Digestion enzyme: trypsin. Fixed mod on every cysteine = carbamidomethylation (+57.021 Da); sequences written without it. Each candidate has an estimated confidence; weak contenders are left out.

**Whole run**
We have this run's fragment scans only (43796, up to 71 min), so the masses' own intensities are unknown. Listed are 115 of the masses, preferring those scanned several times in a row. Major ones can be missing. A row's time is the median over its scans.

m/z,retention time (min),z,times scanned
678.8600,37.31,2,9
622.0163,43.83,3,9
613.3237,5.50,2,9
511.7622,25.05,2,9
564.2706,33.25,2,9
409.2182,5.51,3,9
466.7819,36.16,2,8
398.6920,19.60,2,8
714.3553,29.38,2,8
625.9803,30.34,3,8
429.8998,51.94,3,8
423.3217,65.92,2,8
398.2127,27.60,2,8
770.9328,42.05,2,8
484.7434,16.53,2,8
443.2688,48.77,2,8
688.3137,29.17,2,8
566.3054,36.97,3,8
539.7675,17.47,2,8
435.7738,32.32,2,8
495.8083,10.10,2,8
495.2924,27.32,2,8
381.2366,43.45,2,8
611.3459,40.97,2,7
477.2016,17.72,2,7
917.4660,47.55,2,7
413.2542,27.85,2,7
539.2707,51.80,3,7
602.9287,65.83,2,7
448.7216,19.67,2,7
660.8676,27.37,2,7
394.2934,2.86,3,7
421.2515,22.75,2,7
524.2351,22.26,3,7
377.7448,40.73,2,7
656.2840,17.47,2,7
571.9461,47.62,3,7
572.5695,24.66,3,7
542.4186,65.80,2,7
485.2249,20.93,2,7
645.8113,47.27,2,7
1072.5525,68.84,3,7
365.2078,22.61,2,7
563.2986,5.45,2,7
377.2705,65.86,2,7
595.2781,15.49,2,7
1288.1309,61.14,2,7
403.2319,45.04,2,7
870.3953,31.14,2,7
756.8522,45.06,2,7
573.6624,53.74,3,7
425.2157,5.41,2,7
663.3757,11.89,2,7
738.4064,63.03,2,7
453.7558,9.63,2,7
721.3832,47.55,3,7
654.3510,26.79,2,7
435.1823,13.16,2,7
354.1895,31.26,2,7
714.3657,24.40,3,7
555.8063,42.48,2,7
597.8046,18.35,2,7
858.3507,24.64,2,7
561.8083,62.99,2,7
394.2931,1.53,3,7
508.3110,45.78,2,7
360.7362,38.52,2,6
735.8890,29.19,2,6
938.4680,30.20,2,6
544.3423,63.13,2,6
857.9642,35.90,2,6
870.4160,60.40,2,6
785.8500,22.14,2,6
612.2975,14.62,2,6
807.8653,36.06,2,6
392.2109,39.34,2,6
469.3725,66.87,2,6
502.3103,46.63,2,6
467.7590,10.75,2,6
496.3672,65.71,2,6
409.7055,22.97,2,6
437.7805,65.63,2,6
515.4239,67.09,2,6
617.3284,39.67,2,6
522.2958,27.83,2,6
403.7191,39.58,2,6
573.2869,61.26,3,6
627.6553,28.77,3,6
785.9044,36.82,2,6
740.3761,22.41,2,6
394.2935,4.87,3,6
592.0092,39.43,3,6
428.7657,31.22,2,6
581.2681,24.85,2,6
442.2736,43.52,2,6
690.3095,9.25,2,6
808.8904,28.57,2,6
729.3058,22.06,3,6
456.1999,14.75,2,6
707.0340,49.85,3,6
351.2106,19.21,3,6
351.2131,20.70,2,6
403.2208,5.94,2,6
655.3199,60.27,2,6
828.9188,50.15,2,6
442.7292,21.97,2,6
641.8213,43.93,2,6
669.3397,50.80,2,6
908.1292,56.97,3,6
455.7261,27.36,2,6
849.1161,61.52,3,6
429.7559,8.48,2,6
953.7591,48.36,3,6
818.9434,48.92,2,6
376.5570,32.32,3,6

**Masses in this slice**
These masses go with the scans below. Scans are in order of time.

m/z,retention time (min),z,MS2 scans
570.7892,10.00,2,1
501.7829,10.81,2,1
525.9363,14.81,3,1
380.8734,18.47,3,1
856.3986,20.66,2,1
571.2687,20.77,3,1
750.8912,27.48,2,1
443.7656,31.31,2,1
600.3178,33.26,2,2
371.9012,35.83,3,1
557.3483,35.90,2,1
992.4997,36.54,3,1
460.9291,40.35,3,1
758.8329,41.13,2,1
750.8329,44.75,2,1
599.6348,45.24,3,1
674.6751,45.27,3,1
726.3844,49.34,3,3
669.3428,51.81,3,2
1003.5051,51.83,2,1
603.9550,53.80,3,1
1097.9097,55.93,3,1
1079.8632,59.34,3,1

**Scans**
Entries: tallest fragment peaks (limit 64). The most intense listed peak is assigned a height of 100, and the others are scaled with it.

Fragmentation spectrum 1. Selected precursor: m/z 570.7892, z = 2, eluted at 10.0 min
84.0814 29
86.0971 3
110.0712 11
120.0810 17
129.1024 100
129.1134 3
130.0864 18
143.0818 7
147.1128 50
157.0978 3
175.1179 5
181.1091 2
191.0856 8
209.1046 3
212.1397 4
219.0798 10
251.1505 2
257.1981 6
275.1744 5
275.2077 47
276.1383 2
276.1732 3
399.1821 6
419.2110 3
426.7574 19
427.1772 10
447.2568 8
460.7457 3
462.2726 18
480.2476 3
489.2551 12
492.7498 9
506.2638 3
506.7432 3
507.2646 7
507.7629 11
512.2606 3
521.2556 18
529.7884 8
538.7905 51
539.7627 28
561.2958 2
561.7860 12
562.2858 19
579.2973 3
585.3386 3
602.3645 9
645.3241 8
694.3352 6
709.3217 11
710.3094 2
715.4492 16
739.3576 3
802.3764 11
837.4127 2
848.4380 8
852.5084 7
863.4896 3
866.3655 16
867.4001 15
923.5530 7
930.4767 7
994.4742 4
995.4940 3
Hits:
  VGFKM[+15.9949]DGDKK, firm
Ions assigned: 129.1024 a2; 538.7905 prec-CH4SO²⁺; 147.1128 y1; 275.2077 y2; 84.0814 imm(K-NH3); 562.2858 y5; 521.2556 y9²⁺; 130.0864 y1-NH3; 120.0810 imm(F); 866.3655 b8; 561.7860 prec-H2O²⁺; 489.2551 y9-CH4SO²⁺; 709.3217 y6; 802.3764 b8-CH4SO; 492.7498 y8²⁺; 447.2568 y4; 645.3241 y6-CH4SO; 257.1981 y2-H2O; 994.4742 b9; 276.1732 a3; 460.7457 y8-CH4SO²⁺; 579.2973 b5; 157.0978 b2; 419.2110 y7²⁺; 837.4127 y7; 276.1383 int(KM[+15.9949])

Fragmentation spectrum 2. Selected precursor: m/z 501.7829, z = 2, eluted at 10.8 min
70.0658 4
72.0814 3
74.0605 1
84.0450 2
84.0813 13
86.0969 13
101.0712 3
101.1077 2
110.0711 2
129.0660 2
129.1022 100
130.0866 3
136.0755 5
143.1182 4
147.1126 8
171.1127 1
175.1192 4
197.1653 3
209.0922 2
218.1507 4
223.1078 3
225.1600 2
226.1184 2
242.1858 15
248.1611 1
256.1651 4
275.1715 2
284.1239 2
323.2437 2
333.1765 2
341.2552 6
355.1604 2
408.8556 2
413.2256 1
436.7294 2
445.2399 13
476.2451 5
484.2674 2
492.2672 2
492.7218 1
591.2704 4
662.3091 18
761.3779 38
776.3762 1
Hits:
  LKVADNSGAK, firm
Ions assigned: 129.1022 y1-H2O; 761.3779 y8; 662.3091 y7; 242.1858 b2; 445.2399 y9²⁺; 86.0969 imm(L/I); 84.0813 imm(K-NH3); 147.1126 y1; 341.2552 b3; 476.2451 y5; 143.1182 int(VA-CO); 591.2704 y6; 218.1507 y2; 130.0866 y1-NH3; 72.0814 imm(V); 101.0712 int(GA-CO); 436.7294 y9-NH3²⁺; 225.1600 b2-NH3; 129.0660 int(GA); 101.1077 imm(K); 275.1715 y3; 323.2437 b3-H2O; 171.1127 int(VA)

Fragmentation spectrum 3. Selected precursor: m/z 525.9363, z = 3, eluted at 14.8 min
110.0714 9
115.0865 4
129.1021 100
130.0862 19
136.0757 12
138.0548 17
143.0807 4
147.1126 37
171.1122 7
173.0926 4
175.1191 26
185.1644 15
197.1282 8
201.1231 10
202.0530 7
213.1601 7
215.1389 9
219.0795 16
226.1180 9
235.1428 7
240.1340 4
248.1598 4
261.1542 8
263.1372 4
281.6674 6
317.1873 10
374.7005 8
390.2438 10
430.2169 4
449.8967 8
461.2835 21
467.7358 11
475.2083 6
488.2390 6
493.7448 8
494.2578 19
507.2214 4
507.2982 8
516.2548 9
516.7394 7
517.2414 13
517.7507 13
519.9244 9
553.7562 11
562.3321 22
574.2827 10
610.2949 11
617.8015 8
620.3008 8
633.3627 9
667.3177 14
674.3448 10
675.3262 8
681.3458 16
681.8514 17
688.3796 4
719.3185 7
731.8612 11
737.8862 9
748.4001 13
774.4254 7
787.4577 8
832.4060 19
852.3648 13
Hits:
  LDKINDEDATASKR, firm
Ions assigned: 175.1191 y1; 562.3321 y5; 461.2835 y4; 681.3458 b6-H2O; 748.4001 y7; 731.8612 y13²⁺; 610.2949 y11²⁺; 553.7562 y10²⁺; 674.3448 y12²⁺; 390.2438 y3; 317.1873 y6²⁺; 201.1231 a2; 519.9244 prec-H2O³⁺; 633.3627 y6; 449.8967 y12³⁺; 374.7005 y7²⁺; 281.6674 y5²⁺; 488.2390 y13³⁺; 430.2169 y8-H2O²⁺

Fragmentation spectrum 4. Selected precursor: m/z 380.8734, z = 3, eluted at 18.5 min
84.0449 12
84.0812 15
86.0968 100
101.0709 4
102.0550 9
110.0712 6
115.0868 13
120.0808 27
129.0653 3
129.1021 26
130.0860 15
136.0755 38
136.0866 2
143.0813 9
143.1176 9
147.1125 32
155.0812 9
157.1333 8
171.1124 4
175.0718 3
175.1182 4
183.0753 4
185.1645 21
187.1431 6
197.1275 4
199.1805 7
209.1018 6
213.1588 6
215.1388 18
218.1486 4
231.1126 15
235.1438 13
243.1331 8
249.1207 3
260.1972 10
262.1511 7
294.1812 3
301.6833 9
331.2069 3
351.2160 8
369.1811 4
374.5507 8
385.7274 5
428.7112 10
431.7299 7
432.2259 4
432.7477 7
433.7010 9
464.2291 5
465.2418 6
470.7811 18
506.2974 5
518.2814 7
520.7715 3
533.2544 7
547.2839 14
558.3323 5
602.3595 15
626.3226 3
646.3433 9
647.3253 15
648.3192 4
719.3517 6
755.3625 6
Hits:
  EFYVAQQKK, fair
  VLAHDTDGALK as its M+1 isotope, speculative
The fragments do not clearly separate these candidates.
Ions assigned for the leading candidate: 136.0755 imm(Y); 147.1125 y1; 120.0808 imm(F); 129.1021 y1-H2O; 130.0860 y1-NH3; 602.3595 y5; 84.0812 imm(K-NH3); 84.0449 imm(E-H2O); 301.6833 y5²⁺; 102.0550 a1; 351.2160 y6²⁺; 432.7477 y7²⁺; 101.0709 imm(Q); 249.1207 a2

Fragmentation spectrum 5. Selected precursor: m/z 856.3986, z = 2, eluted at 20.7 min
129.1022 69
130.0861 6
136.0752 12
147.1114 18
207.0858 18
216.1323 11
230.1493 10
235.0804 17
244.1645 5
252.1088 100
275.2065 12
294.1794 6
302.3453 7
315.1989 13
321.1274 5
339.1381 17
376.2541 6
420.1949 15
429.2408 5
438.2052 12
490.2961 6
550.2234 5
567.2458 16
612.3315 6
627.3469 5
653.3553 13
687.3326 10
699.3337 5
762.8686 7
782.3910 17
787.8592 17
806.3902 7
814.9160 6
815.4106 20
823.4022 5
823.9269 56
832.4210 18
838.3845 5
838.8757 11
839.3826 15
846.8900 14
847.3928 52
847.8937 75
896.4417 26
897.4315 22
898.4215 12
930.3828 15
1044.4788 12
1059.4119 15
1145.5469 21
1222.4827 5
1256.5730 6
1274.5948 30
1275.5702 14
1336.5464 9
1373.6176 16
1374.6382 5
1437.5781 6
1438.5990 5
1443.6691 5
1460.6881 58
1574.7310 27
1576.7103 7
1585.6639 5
Hits:
  HNSVETFDEYNTKK, firm
Ions assigned: 252.1088 b2; 847.8937 prec-NH3²⁺; 129.1022 y1-H2O; 1460.6881 y12; 847.3928 prec-H2O²⁺; 1274.5948 y10; 1574.7310 y13; 897.4315 y7; 1145.5469 y9; 147.1114 y1; 339.1381 b3; 235.0804 b2-NH3; 787.8592 y13²⁺; 782.3910 y6; 567.2458 b5; 420.1949 b4-H2O; 930.3828 b8; 653.3553 y5; 275.2065 y2; 136.0752 imm(Y); 438.2052 b4; 230.1493 int(TK); 687.3326 y11²⁺; 1336.5464 b11; 376.2541 y3; 130.0861 y1-NH3; 1256.5730 y10-H2O; 1437.5781 b12; 490.2961 y4; 550.2234 b5-NH3; 1222.4827 b10; 1443.6691 y12-NH3; 321.1274 b3-H2O

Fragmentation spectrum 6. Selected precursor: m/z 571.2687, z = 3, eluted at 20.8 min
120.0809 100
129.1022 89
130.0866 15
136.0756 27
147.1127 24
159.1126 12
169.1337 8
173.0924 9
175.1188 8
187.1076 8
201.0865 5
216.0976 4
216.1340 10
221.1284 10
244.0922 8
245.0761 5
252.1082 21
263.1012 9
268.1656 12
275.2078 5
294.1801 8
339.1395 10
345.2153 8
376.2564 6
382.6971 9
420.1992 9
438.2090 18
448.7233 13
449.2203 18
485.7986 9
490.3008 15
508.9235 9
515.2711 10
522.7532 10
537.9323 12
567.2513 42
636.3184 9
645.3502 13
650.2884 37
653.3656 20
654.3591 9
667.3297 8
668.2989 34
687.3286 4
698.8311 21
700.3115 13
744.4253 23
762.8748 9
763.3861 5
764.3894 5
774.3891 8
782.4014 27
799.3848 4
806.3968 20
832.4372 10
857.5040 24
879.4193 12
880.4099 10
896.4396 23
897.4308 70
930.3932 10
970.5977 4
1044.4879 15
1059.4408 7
Same neutral mass as scan 5, at another charge and at about the same time. Shared peaks include scan 5's y1, y2, y3, y4, y5, y6, y7 and y11²⁺.
Hits:
  HNSVETFDEYNTKK, firm
Ions assigned: 120.0809 imm(F); 129.1022 y1-H2O; 897.4308 y7; 567.2513 b5; 650.2884 b6-H2O; 668.2989 b6; 782.4014 y6; 136.0756 imm(Y); 147.1127 y1; 252.1082 b2; 653.3656 y5; 438.2090 b4; 449.2203 y7²⁺; 1044.4879 y8; 490.3008 y4; 130.0866 y1-NH3; 159.1126 int(SV-CO); 879.4193 y7-H2O; 930.3932 b8; 339.1395 b3; 880.4099 y7-NH3; 522.7532 y8²⁺; 263.1012 int(FD); 382.6971 y6-H2O²⁺; 420.1992 b4-H2O; 187.1076 int(SV); 1059.4408 b9; 376.2564 y3; 275.2078 y2; 764.3894 y6-H2O; 245.0761 int(DE); 687.3286 y11²⁺; 216.0976 int(NT)

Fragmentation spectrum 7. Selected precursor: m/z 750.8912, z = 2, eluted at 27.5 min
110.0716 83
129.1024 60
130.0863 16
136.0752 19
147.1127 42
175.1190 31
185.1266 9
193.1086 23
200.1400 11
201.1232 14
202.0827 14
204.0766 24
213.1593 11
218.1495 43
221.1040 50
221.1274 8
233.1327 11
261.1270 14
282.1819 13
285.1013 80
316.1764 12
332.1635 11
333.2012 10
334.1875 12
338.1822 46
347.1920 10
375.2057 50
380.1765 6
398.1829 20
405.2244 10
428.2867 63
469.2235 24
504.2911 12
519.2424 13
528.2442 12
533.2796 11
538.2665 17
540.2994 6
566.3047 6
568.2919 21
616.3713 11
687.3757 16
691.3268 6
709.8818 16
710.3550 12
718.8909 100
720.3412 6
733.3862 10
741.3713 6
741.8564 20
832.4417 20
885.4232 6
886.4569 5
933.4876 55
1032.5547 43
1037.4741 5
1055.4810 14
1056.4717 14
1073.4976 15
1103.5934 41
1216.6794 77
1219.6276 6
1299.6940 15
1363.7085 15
Hits:
  HM[+15.9949]LAVTSETSPLAK, tentative
  HM[+15.9949]IAVTSETSPLAK, tentative
I/L variants: identical fragment masses.
Ions assigned for the leading candidate: 718.8909 prec-CH4SO²⁺; 110.0716 imm(H); 285.1013 b2; 1216.6794 y12; 428.2867 y4; 129.1024 y1-H2O; 933.4876 y9; 221.1040 b2-CH4SO; 1032.5547 y10; 218.1495 y2; 147.1127 y1; 1103.5934 y11; 469.2235 b4; 568.2919 b5; 832.4417 y8; 398.1829 b3; 130.0863 y1-NH3; 1363.7085 y13; 1073.4976 b10; 1055.4810 b10-H2O; 201.1232 y2-NH3; 261.1270 int(M[+15.9949]L); 282.1819 int(PLA); 504.2911 b5-CH4SO; 334.1875 b3-CH4SO; 528.2442 b10-H2O²⁺; 200.1400 y2-H2O; 332.1635 int(M[+15.9949]LA); 233.1327 int(M[+15.9949]L-CO); 616.3713 y6; 405.2244 b4-CH4SO; 185.1266 int(LA); 380.1765 b3-H2O; 1219.6276 b12-CH4SO; 540.2994 a5

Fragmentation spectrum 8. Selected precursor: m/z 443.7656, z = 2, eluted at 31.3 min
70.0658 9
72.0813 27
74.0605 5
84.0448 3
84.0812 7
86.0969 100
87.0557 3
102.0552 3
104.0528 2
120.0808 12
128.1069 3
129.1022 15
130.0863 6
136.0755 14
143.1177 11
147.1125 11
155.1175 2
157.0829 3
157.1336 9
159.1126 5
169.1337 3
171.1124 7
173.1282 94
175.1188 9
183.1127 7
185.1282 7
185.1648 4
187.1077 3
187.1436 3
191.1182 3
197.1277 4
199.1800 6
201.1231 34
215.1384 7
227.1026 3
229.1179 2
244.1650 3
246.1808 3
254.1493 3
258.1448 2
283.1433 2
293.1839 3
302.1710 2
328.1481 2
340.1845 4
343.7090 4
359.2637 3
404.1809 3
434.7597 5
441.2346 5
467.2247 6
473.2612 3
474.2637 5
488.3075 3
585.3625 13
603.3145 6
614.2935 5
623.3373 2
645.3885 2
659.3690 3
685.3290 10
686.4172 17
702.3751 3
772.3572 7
Hits:
  SITPEIVK, firm
Ions assigned: 86.0969 imm(L/I); 173.1282 a2; 201.1231 b2; 72.0813 imm(V); 129.1022 y1-H2O; 585.3625 y5; 147.1125 y1; 70.0658 imm(P); 183.1127 b2-H2O; 215.1384 int(IT); 84.0812 imm(K-NH3); 130.0863 y1-NH3; 441.2346 int(ITPE); 434.7597 prec-H2O²⁺; 74.0605 imm(T); 340.1845 int(PEI); 343.7090 y6²⁺; 197.1277 int(IT-H2O); 187.1436 int(IT-CO); 246.1808 y2; 102.0552 imm(E); 227.1026 int(PE); 293.1839 y5²⁺; 84.0448 imm(E-H2O); 359.2637 y3; 488.3075 y4; 302.1710 b3; 328.1481 int(TPE); 623.3373 b6-H2O

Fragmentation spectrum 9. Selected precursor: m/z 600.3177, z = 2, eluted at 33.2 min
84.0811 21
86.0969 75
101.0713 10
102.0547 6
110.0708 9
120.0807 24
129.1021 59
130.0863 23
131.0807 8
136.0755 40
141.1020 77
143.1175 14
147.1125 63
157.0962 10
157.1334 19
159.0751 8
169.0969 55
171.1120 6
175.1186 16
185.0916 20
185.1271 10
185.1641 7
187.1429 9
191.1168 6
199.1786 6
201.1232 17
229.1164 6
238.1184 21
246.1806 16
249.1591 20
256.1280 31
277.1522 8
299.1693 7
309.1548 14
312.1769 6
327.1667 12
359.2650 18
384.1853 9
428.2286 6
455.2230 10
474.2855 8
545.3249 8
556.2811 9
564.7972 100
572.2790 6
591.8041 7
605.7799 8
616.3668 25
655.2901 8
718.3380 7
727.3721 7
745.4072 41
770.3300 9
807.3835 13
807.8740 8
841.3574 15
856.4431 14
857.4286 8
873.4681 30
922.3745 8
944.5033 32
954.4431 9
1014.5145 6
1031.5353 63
Hits:
  APSAQEAADLVK, firm
Ions assigned: 564.7972 y11²⁺; 141.1020 a2; 86.0969 imm(L/I); 147.1125 y1; 1031.5353 y10; 129.1021 y1-H2O; 169.0969 b2; 745.4072 y7; 944.5033 y9; 256.1280 b3; 873.4681 y8; 616.3668 y6; 130.0863 y1-NH3; 84.0811 imm(K-NH3); 238.1184 b3-H2O; 185.0916 int(PS); 359.2650 y3; 201.1232 int(DL-CO); 246.1806 y2; 841.3574 b9; 309.1548 b4-H2O; 856.4431 y8-NH3; 327.1667 b4; 455.2230 b5; 101.0713 imm(Q); 157.0962 int(PS-CO); 384.1853 int(PSAQ); 556.2811 y11-NH3²⁺; 954.4431 b10; 545.3249 y5; 159.0751 int(SA); 131.0807 int(SA-CO); 474.2855 y4; 299.1693 a4; 591.8041 prec-NH3²⁺; 1014.5145 y10-NH3; 428.2286 y8-H2O²⁺; 229.1164 int(DL); 102.0547 imm(E)

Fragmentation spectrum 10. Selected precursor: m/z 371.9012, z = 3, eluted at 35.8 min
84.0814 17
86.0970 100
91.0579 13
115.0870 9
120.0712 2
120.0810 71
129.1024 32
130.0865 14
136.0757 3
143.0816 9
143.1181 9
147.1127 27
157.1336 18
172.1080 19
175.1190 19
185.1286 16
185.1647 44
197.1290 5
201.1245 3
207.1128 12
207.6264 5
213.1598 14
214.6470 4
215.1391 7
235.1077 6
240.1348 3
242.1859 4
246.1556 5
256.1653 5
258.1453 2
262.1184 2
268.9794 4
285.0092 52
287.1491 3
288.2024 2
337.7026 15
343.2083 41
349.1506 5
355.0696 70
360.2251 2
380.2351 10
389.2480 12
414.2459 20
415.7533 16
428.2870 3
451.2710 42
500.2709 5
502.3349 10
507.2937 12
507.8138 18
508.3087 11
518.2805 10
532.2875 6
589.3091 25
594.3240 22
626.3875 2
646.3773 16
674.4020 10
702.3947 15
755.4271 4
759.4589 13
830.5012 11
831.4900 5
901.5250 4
Hits:
  VLAALKELEK, firm
Ions assigned: 86.0970 imm(L/I); 185.1647 a2; 451.2710 y8²⁺; 129.1024 y1-H2O; 147.1127 y1; 507.8138 y9²⁺; 84.0814 imm(K-NH3); 415.7533 y7²⁺; 646.3773 y5; 130.0865 y1-NH3; 213.1598 b2; 759.4589 y6; 830.5012 y7; 380.2351 y6²⁺; 518.2805 y4; 256.1653 int(LAA); 500.2709 y4-H2O; 258.1453 y2-H2O

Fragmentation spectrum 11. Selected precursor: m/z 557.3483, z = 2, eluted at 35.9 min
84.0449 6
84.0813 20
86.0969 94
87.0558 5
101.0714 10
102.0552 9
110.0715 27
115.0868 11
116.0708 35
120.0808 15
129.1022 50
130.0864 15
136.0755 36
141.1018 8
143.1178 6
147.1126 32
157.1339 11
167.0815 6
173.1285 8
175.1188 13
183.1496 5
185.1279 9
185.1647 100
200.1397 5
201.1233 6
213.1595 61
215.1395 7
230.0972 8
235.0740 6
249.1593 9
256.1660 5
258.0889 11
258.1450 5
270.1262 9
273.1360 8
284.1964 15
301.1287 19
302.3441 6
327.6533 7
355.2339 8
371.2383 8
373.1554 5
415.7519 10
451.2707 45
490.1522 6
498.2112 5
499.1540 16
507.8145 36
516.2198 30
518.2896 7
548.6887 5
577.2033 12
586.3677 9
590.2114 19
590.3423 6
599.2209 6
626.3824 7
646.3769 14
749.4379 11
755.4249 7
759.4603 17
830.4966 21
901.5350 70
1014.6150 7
Same neutral mass as scan 10, at another charge and at about the same time. Shared peaks include that scan's b2, y1, y5, y6, y7, y7²⁺, y8²⁺ and y9²⁺.
Hits:
  VLAALKELEK, firm
Ions assigned: 185.1647 a2; 86.0969 imm(L/I); 901.5350 y8; 213.1595 b2; 129.1022 y1-H2O; 451.2707 y8²⁺; 507.8145 y9²⁺; 147.1126 y1; 830.4966 y7; 84.0813 imm(K-NH3); 759.4603 y6; 284.1964 b3; 130.0864 y1-NH3; 646.3769 y5; 157.1339 int(LA-CO); 415.7519 y7²⁺; 102.0552 imm(E); 185.1279 int(LA); 355.2339 b4; 1014.6150 y9; 84.0449 imm(E-H2O); 256.1660 int(LAA); 258.1450 y2-H2O

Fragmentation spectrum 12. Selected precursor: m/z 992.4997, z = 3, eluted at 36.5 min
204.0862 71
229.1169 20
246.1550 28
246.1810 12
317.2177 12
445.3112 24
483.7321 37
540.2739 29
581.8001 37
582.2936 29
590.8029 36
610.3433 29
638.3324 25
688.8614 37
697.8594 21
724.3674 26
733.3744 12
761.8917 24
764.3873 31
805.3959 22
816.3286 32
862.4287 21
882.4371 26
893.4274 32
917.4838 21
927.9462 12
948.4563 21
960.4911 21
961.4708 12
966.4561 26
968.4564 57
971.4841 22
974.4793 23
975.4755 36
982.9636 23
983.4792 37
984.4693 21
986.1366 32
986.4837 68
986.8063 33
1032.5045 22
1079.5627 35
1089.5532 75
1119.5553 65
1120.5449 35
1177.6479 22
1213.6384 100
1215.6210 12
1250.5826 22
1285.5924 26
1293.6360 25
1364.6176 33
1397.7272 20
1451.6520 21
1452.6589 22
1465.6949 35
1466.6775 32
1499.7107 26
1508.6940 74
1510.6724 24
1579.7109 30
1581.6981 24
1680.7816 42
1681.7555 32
Hits:
  DLGTGKEQHITITAGSNMSDDEIDKAVK as its M+2 isotope, good
Ions assigned: 1508.6940 y14; 1119.5553 y10; 1680.7816 y16; 581.8001 b11-H2O²⁺; 483.7321 b9²⁺; 688.8614 b13-H2O²⁺; 590.8029 b11²⁺; 1079.5627 b10; 1364.6176 y12; 986.1366 prec-NH3³⁺; 1579.7109 y15; 582.2936 b11-NH3²⁺; 540.2739 b10²⁺; 724.3674 b14-H2O²⁺; 966.4561 b9; 1285.5924 y24-NH3²⁺; 638.3324 b12-H2O²⁺; 445.3112 y4; 761.8917 b15²⁺; 805.3959 b16²⁺; 1452.6589 y13 iso1; 1250.5826 y11; 971.4841 b19²⁺; 1032.5045 y9; 697.8594 b13²⁺; 1451.6520 y13; 917.4838 y8; 948.4563 b9-H2O; 862.4287 b17²⁺; 229.1169 b2; 927.9462 b18²⁺; 317.2177 y3; 246.1810 y2; 733.3744 b14²⁺

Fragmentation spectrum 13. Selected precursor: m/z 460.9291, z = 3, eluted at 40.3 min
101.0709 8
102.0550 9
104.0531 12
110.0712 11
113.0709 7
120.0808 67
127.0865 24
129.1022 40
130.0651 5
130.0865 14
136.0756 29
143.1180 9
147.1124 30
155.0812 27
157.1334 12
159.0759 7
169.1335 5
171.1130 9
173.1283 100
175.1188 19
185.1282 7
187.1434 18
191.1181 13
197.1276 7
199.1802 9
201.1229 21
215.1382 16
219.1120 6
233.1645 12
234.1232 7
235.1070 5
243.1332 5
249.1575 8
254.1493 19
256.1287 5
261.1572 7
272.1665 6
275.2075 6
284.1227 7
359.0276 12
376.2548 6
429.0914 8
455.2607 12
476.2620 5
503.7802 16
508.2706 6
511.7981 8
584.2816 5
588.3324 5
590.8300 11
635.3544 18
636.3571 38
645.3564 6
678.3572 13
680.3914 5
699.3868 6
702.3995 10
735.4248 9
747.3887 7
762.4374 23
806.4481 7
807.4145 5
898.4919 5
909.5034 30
Hits:
  SLGTIFGSEITKK, firm
Ions assigned: 173.1283 a2; 120.0808 imm(F); 129.1022 y1-H2O; 909.5034 y8; 147.1124 y1; 762.4374 y7; 201.1229 b2; 130.0865 y1-NH3; 455.2607 y8²⁺; 590.8300 y11²⁺; 102.0550 imm(E); 511.7981 y9²⁺; 275.2075 y2; 376.2548 y3

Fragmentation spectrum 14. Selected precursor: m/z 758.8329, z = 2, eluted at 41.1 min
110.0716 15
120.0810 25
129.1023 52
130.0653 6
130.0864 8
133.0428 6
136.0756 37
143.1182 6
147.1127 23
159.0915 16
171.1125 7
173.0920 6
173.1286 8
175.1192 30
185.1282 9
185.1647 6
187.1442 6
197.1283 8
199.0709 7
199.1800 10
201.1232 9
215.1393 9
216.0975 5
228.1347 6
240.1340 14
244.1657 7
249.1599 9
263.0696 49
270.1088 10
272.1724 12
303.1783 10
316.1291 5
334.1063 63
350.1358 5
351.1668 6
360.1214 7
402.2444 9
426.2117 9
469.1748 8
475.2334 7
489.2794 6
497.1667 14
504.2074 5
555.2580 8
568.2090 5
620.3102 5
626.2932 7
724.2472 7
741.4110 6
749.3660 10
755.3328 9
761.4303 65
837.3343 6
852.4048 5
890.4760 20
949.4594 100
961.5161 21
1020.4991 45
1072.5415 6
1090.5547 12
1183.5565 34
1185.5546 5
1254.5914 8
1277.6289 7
Hits:
  M[+15.9949]DAYAPTMMSVGAR, firm
Ions assigned: 949.4594 y9; 334.1063 b3; 263.0696 b2; 1020.4991 y10; 136.0756 imm(Y); 1183.5565 y11; 175.1192 y1; 497.1667 b4; 270.1088 b3-CH4SO; 303.1783 y3; 402.2444 y4; 469.1748 a4; 1254.5914 y12; 199.0709 b2-CH4SO; 475.2334 y9²⁺; 228.1347 int(VGA); 489.2794 y5; 568.2090 b5; 852.4048 y8; 620.3102 y6; 504.2074 b5-CH4SO; 350.1358 int(DAY)

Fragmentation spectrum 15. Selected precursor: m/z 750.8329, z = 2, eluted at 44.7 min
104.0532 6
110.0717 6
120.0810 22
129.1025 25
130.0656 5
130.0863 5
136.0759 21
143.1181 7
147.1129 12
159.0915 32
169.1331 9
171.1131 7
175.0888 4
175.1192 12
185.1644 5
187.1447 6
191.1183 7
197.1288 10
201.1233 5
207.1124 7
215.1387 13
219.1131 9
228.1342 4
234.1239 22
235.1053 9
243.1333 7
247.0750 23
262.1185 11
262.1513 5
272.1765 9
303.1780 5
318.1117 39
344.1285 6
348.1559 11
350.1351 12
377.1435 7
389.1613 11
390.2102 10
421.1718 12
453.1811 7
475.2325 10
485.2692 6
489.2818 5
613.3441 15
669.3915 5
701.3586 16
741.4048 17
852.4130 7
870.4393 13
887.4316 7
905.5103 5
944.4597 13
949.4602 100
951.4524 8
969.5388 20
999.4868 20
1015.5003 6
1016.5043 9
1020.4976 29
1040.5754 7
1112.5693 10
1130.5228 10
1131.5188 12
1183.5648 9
Against scan 14, this peptide measures about 16.00 Da lighter. Recurring here: scan 14's y1, y3, y5, y8, y9, y9²⁺, y10 and y11. Shifted by that mass: scan 14's b2 to 247.0750, b3 to 318.1117.
Hits:
  MDAYAPTMMSVGAR, firm
Ions assigned: 949.4602 y9; 318.1117 b3; 1020.4976 y10; 247.0750 b2; 136.0759 imm(Y); 175.1192 y1; 421.1718 int(DAYA); 350.1351 int(DAY); 475.2325 y9²⁺; 1183.5648 y11; 852.4130 y8; 104.0532 imm(M); 303.1780 y3; 489.2818 y5; 228.1342 int(VGA)

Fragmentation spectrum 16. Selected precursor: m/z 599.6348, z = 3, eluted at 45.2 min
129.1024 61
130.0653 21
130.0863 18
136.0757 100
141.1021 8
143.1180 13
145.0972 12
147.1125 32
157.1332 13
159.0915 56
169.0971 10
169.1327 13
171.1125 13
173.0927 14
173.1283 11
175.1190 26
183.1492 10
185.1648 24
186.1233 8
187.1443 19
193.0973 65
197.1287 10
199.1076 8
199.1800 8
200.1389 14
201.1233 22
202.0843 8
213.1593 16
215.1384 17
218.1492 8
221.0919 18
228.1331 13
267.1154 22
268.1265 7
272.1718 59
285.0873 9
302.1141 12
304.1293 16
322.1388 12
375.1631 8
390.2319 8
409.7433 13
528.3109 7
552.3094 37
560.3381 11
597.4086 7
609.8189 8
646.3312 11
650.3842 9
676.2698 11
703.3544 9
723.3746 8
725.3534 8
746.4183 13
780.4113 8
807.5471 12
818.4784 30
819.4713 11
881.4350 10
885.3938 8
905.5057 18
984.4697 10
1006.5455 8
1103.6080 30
Hits:
  GYTAWDPTSPAFIKDK, firm
Ions assigned: 136.0757 imm(Y); 193.0973 a2; 129.1024 y1-H2O; 159.0915 imm(W); 552.3094 y10²⁺; 147.1125 y1; 818.4784 y7; 1103.6080 y10; 221.0919 b2; 130.0863 y1-NH3; 905.5057 y8; 304.1293 b3-H2O; 173.0927 int(TA); 409.7433 y7²⁺; 171.1125 int(PT-CO); 322.1388 b3; 302.1141 int(WD); 145.0972 int(TA-CO); 676.2698 b6-H2O; 169.0971 int(PA); 650.3842 y5; 390.2319 y3; 1006.5455 y9; 609.8189 y11²⁺; 375.1631 b4-H2O; 141.1021 int(PA-CO); 199.1076 int(PT)

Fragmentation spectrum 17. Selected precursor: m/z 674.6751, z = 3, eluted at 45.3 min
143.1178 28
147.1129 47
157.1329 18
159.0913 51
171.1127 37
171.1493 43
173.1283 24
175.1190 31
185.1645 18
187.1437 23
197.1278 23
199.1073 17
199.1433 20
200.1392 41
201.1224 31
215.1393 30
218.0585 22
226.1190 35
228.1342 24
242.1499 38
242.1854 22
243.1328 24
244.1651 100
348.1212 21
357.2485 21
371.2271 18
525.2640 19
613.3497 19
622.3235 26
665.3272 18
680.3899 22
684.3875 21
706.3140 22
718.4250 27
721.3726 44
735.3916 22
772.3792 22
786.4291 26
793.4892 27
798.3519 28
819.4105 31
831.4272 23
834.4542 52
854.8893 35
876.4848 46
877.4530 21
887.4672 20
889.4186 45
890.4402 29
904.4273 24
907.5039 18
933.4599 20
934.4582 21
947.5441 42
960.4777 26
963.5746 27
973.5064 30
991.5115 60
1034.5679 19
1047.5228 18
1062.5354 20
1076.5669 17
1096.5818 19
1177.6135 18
Hits:
  LKEIEAM[+15.9949]EADGTFDVLPK, firm
Ions assigned: 244.1651 y2; 991.5115 y9; 147.1129 y1; 876.4848 y8; 973.5064 y9-H2O; 718.4250 y6; 960.4777 b8; 831.4272 b7; 242.1854 b2; 684.3875 b6; 357.2485 y3; 348.1212 int(EAM[+15.9949]); 1062.5354 y10; 613.3497 b5; 371.2271 b3

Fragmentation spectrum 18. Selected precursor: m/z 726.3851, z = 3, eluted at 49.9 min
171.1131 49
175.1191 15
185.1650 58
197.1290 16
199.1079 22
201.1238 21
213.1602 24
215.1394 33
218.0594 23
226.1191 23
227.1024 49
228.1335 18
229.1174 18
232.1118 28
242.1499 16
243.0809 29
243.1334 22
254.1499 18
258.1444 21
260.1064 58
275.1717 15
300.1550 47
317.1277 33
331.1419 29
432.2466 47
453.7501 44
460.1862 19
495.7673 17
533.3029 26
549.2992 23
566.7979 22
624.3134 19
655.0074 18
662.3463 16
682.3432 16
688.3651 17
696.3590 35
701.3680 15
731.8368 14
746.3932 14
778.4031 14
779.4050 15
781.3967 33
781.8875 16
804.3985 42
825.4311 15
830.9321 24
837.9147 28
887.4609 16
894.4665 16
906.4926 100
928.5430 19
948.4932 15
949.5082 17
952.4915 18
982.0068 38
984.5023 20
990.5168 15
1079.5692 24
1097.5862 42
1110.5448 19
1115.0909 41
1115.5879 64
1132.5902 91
Hits:
  IVGQEHFEVAHAVQEILQK as its M+2 isotope, tentative
Ions assigned: 185.1650 a2; 982.0068 y17²⁺; 837.9147 b15²⁺; 533.3029 y9²⁺; 213.1602 b2; 258.1444 y2-NH3; 624.3134 b11²⁺; 928.5430 y8; 655.0074 y17³⁺; 894.4665 b16²⁺; 275.1717 y2

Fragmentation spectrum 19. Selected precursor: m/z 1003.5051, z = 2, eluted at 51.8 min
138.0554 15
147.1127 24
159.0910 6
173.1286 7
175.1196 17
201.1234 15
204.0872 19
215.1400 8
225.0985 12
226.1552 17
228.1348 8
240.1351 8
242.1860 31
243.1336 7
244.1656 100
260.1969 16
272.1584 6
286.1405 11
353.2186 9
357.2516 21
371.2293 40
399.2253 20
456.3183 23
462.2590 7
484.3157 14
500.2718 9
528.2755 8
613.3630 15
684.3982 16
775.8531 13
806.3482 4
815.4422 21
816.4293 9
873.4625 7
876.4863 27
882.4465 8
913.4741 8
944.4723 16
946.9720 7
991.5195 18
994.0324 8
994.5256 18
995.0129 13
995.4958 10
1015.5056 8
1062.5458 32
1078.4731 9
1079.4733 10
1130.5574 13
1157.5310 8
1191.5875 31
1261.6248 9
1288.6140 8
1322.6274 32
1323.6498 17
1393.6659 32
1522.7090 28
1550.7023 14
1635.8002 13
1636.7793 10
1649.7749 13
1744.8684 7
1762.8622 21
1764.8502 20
Against scan 17, the neutral mass is about 16.01 Da lighter. Shared peaks include that scan's b5, b6, y1, y2, y3, y8, y9 and y10. Shifted by that mass: that scan's b8 to 944.4723.
Hits:
  LKEIEAMEADGTFDVLPK, good
Ions assigned: 244.1656 y2; 371.2293 b3; 1393.6659 y13; 1322.6274 y12; 1062.5458 y10; 1191.5875 y11; 242.1860 b2; 1522.7090 y14; 876.4863 y8; 147.1127 y1; 456.3183 y4; 1762.8622 b16; 815.4422 b7; 357.2516 y3; 1764.8502 y16; 991.5195 y9; 226.1552 y2-H2O; 684.3982 b6; 944.4723 b8; 613.3630 b5; 1550.7023 b14; 484.3157 b4; 775.8531 b14²⁺; 1635.8002 y15; 1130.5574 b10; 1649.7749 b15; 995.0129 prec-NH3²⁺; 353.2186 b3-H2O; 500.2718 int(KEIE); 215.1400 int(EI-CO); 1015.5056 b9; 1288.6140 b12; 1744.8684 b16-H2O; 946.9720 y17²⁺; 243.1336 int(EI)

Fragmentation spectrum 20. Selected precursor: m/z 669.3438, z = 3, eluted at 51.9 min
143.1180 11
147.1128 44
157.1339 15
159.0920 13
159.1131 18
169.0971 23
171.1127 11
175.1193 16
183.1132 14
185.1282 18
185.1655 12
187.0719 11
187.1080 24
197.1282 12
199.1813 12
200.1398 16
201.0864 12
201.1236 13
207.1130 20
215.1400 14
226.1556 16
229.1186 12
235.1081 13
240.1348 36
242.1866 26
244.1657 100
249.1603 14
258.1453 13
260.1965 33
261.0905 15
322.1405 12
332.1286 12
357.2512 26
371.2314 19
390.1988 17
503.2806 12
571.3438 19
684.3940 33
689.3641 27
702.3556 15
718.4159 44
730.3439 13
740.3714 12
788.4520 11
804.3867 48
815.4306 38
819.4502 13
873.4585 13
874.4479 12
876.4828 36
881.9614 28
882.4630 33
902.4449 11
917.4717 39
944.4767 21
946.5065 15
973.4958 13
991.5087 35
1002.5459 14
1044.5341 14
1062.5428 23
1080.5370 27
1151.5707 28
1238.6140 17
The same neutral mass as scan 19, at another charge and at about the same time. Recurring here: that scan's b7, b8, y1, y2, y3, y8, y9 and y10.
Hits:
  LKEIEAMEADGTFDVLPK, firm
Ions assigned: 244.1657 y2; 147.1128 y1; 718.4159 y6; 815.4306 b7; 876.4828 y8; 991.5087 y9; 684.3940 b6; 242.1866 b2; 357.2512 y3; 1062.5428 y10; 944.4767 b8; 371.2314 b3; 571.3438 y5; 226.1556 y2-H2O; 1044.5341 y10-H2O; 819.4502 y7; 973.4958 y9-H2O; 332.1286 int(EAM)
Probable co-eluting peptide: VSAYIDWINEK (2+), giving 187.1080 b2; 258.1453 b3; 390.1988 y3; 503.2806 y4; 689.3641 y5; 804.3867 y6; 917.4717 y7; 1080.5370 y8; 1151.5707 y9; 1238.6140 y10

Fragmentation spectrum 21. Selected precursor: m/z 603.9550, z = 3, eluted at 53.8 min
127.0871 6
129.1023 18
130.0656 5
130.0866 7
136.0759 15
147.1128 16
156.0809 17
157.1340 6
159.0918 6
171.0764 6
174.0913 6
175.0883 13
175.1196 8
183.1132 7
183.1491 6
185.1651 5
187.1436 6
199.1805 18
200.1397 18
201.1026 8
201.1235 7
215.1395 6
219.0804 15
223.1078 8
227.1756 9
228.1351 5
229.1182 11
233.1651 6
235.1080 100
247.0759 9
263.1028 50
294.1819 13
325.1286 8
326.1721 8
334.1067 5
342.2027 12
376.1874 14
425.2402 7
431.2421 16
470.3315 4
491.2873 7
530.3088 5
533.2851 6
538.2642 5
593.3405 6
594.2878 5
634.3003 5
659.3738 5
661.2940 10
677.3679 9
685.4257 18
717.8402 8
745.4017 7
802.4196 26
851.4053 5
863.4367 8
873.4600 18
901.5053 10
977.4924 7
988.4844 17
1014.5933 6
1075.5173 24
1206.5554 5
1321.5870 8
Hits:
  DFLLDMSDAGAQVH[+15.9949]FK, firm
Ions assigned: 235.1080 a2; 263.1028 b2; 802.4196 y7; 1075.5173 y10; 129.1023 y1-H2O; 199.1805 int(LL-CO); 200.1397 int(QV-CO); 873.4600 y8; 988.4844 y9; 147.1128 y1; 219.0804 int(MS); 376.1874 b3; 294.1819 y2; 342.2027 int(LLD); 229.1182 int(LD); 661.2940 y12²⁺; 227.1756 int(LL); 247.0759 int(DM); 717.8402 y13²⁺; 1321.5870 y12; 745.4017 y6; 201.1235 int(LD-CO); 130.0866 y1-NH3; 1206.5554 y11; 334.1067 int(DMS); 228.1351 int(QV); 538.2642 y10²⁺

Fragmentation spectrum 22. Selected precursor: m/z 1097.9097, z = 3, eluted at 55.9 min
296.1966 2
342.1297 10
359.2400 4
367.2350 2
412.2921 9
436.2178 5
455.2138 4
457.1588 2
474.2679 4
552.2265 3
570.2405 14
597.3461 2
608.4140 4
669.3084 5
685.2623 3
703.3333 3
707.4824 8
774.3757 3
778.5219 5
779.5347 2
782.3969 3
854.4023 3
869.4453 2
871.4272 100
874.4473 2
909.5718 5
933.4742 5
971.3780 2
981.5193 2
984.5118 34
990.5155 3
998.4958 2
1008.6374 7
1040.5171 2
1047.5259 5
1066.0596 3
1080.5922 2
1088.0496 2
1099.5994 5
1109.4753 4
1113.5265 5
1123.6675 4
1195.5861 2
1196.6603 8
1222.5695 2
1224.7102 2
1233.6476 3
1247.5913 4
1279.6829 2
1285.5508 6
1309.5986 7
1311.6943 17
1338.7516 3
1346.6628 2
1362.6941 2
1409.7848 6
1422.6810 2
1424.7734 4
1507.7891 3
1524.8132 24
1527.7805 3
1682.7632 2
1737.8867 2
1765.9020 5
Hits:
  KLGIPVVAMVDTNADPDEIDVIIPANDDAIR as its M+2 isotope, firm
Ions assigned: 871.4272 y8; 984.5118 y9; 1524.8132 b15; 1311.6943 y12; 570.2405 int(PDEID); 342.1297 int(PDE); 412.2921 b4; 1196.6603 y11; 707.4824 b7; 1008.6374 b10; 1409.7848 b14; 1047.5259 b20²⁺; 933.4742 b18²⁺; 778.5219 b8; 669.3084 int(PDEIDV); 436.2178 y8²⁺; 1765.9020 y16; 455.2138 int(PDEI); 1424.7734 y13; 608.4140 b6; 359.2400 y3; 1247.5913 y23-H2O²⁺; 474.2679 y4; 774.3757 y7; 1338.7516 b13; 703.3333 y6; 854.4023 y8-NH3; 1507.7891 b15-NH3; 457.1588 int(DPDE); 367.2350 int(GIPV); 1088.0496 b21-H2O²⁺; 296.1966 b6-NH3²⁺; 597.3461 int(PVVAMV); 1224.7102 b12; 874.4473 y16-H2O²⁺

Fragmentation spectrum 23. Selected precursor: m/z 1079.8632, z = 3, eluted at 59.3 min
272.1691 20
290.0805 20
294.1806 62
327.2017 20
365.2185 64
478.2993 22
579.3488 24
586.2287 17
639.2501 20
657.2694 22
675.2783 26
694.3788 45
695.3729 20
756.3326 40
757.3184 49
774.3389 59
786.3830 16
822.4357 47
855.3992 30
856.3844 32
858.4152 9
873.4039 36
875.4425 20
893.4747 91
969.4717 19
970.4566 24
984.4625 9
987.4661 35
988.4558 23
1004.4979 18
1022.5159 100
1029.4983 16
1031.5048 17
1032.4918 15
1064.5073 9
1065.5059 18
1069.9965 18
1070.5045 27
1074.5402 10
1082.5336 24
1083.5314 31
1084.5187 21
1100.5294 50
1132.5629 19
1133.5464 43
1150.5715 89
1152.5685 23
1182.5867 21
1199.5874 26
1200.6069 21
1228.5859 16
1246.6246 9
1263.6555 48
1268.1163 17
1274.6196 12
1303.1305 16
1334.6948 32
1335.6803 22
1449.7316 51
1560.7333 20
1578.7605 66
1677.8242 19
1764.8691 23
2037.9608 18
Hits:
  ECVNTAVVNIVN[+0.9840]GTSVEDALQEAQDTLAFK as its M+1 isotope, good
Ions assigned: 1022.5159 y9; 893.4747 y8; 1150.5715 y10; 1578.7605 y14; 365.2185 y3; 294.1806 y2; 774.3389 b7; 1449.7316 y13; 1100.5294 b10; 757.3184 b7-NH3; 1263.6555 y11; 822.4357 y7; 694.3788 y6; 1133.5464 y10-NH3; 756.3326 b7-H2O; 873.4039 b8; 987.4661 b9; 856.3844 b8-NH3; 1334.6948 y12; 1083.5314 b10-H2O iso1; 855.3992 b8-H2O; 675.2783 b6; 1082.5336 b10-H2O; 579.3488 y5; 1764.8691 y16; 657.2694 b6-H2O; 478.2993 y4; 1182.5867 y22²⁺; 1560.7333 y14-H2O; 290.0805 b2; 327.2017 int(VNI); 1132.5629 y10-H2O; 1677.8242 y15; 2037.9608 y19; 1004.4979 y9-H2O; 586.2287 b5-H2O; 1246.6246 y11-NH3

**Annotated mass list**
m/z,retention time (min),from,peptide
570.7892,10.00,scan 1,VGFKM[+15.9949]DGDKK
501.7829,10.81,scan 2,LKVADNSGAK
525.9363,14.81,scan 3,LDKINDEDATASKR
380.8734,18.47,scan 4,EFYVAQQKK (uncertain)
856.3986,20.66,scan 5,HNSVETFDEYNTKK
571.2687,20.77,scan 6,HNSVETFDEYNTKK
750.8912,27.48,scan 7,HM[+15.9949]LAVTSETSPLAK (I or L uncertain)
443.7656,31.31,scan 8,SITPEIVK
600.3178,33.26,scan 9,APSAQEAADLVK
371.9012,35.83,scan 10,VLAALKELEK
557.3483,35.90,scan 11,VLAALKELEK
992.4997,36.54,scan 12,DLGTGKEQHITITAGSNMSDDEIDKAVK as its M+2 isotope
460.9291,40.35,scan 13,SLGTIFGSEITKK
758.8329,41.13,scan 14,M[+15.9949]DAYAPTMMSVGAR
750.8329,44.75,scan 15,MDAYAPTMMSVGAR
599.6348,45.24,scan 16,GYTAWDPTSPAFIKDK
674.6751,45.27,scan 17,LKEIEAM[+15.9949]EADGTFDVLPK
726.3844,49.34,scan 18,IVGQEHFEVAHAVQEILQK as its M+2 isotope (only a guess)
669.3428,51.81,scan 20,LKEIEAMEADGTFDVLPK
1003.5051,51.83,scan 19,LKEIEAMEADGTFDVLPK
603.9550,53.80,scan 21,DFLLDMSDAGAQVH[+15.9949]FK
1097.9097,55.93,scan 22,KLGIPVVAMVDTNADPDEIDVIIPANDDAIR as its M+2 isotope
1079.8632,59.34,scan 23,ECVNTAVVNIVN[+0.9840]GTSVEDALQEAQDTLAFK as its M+1 isotope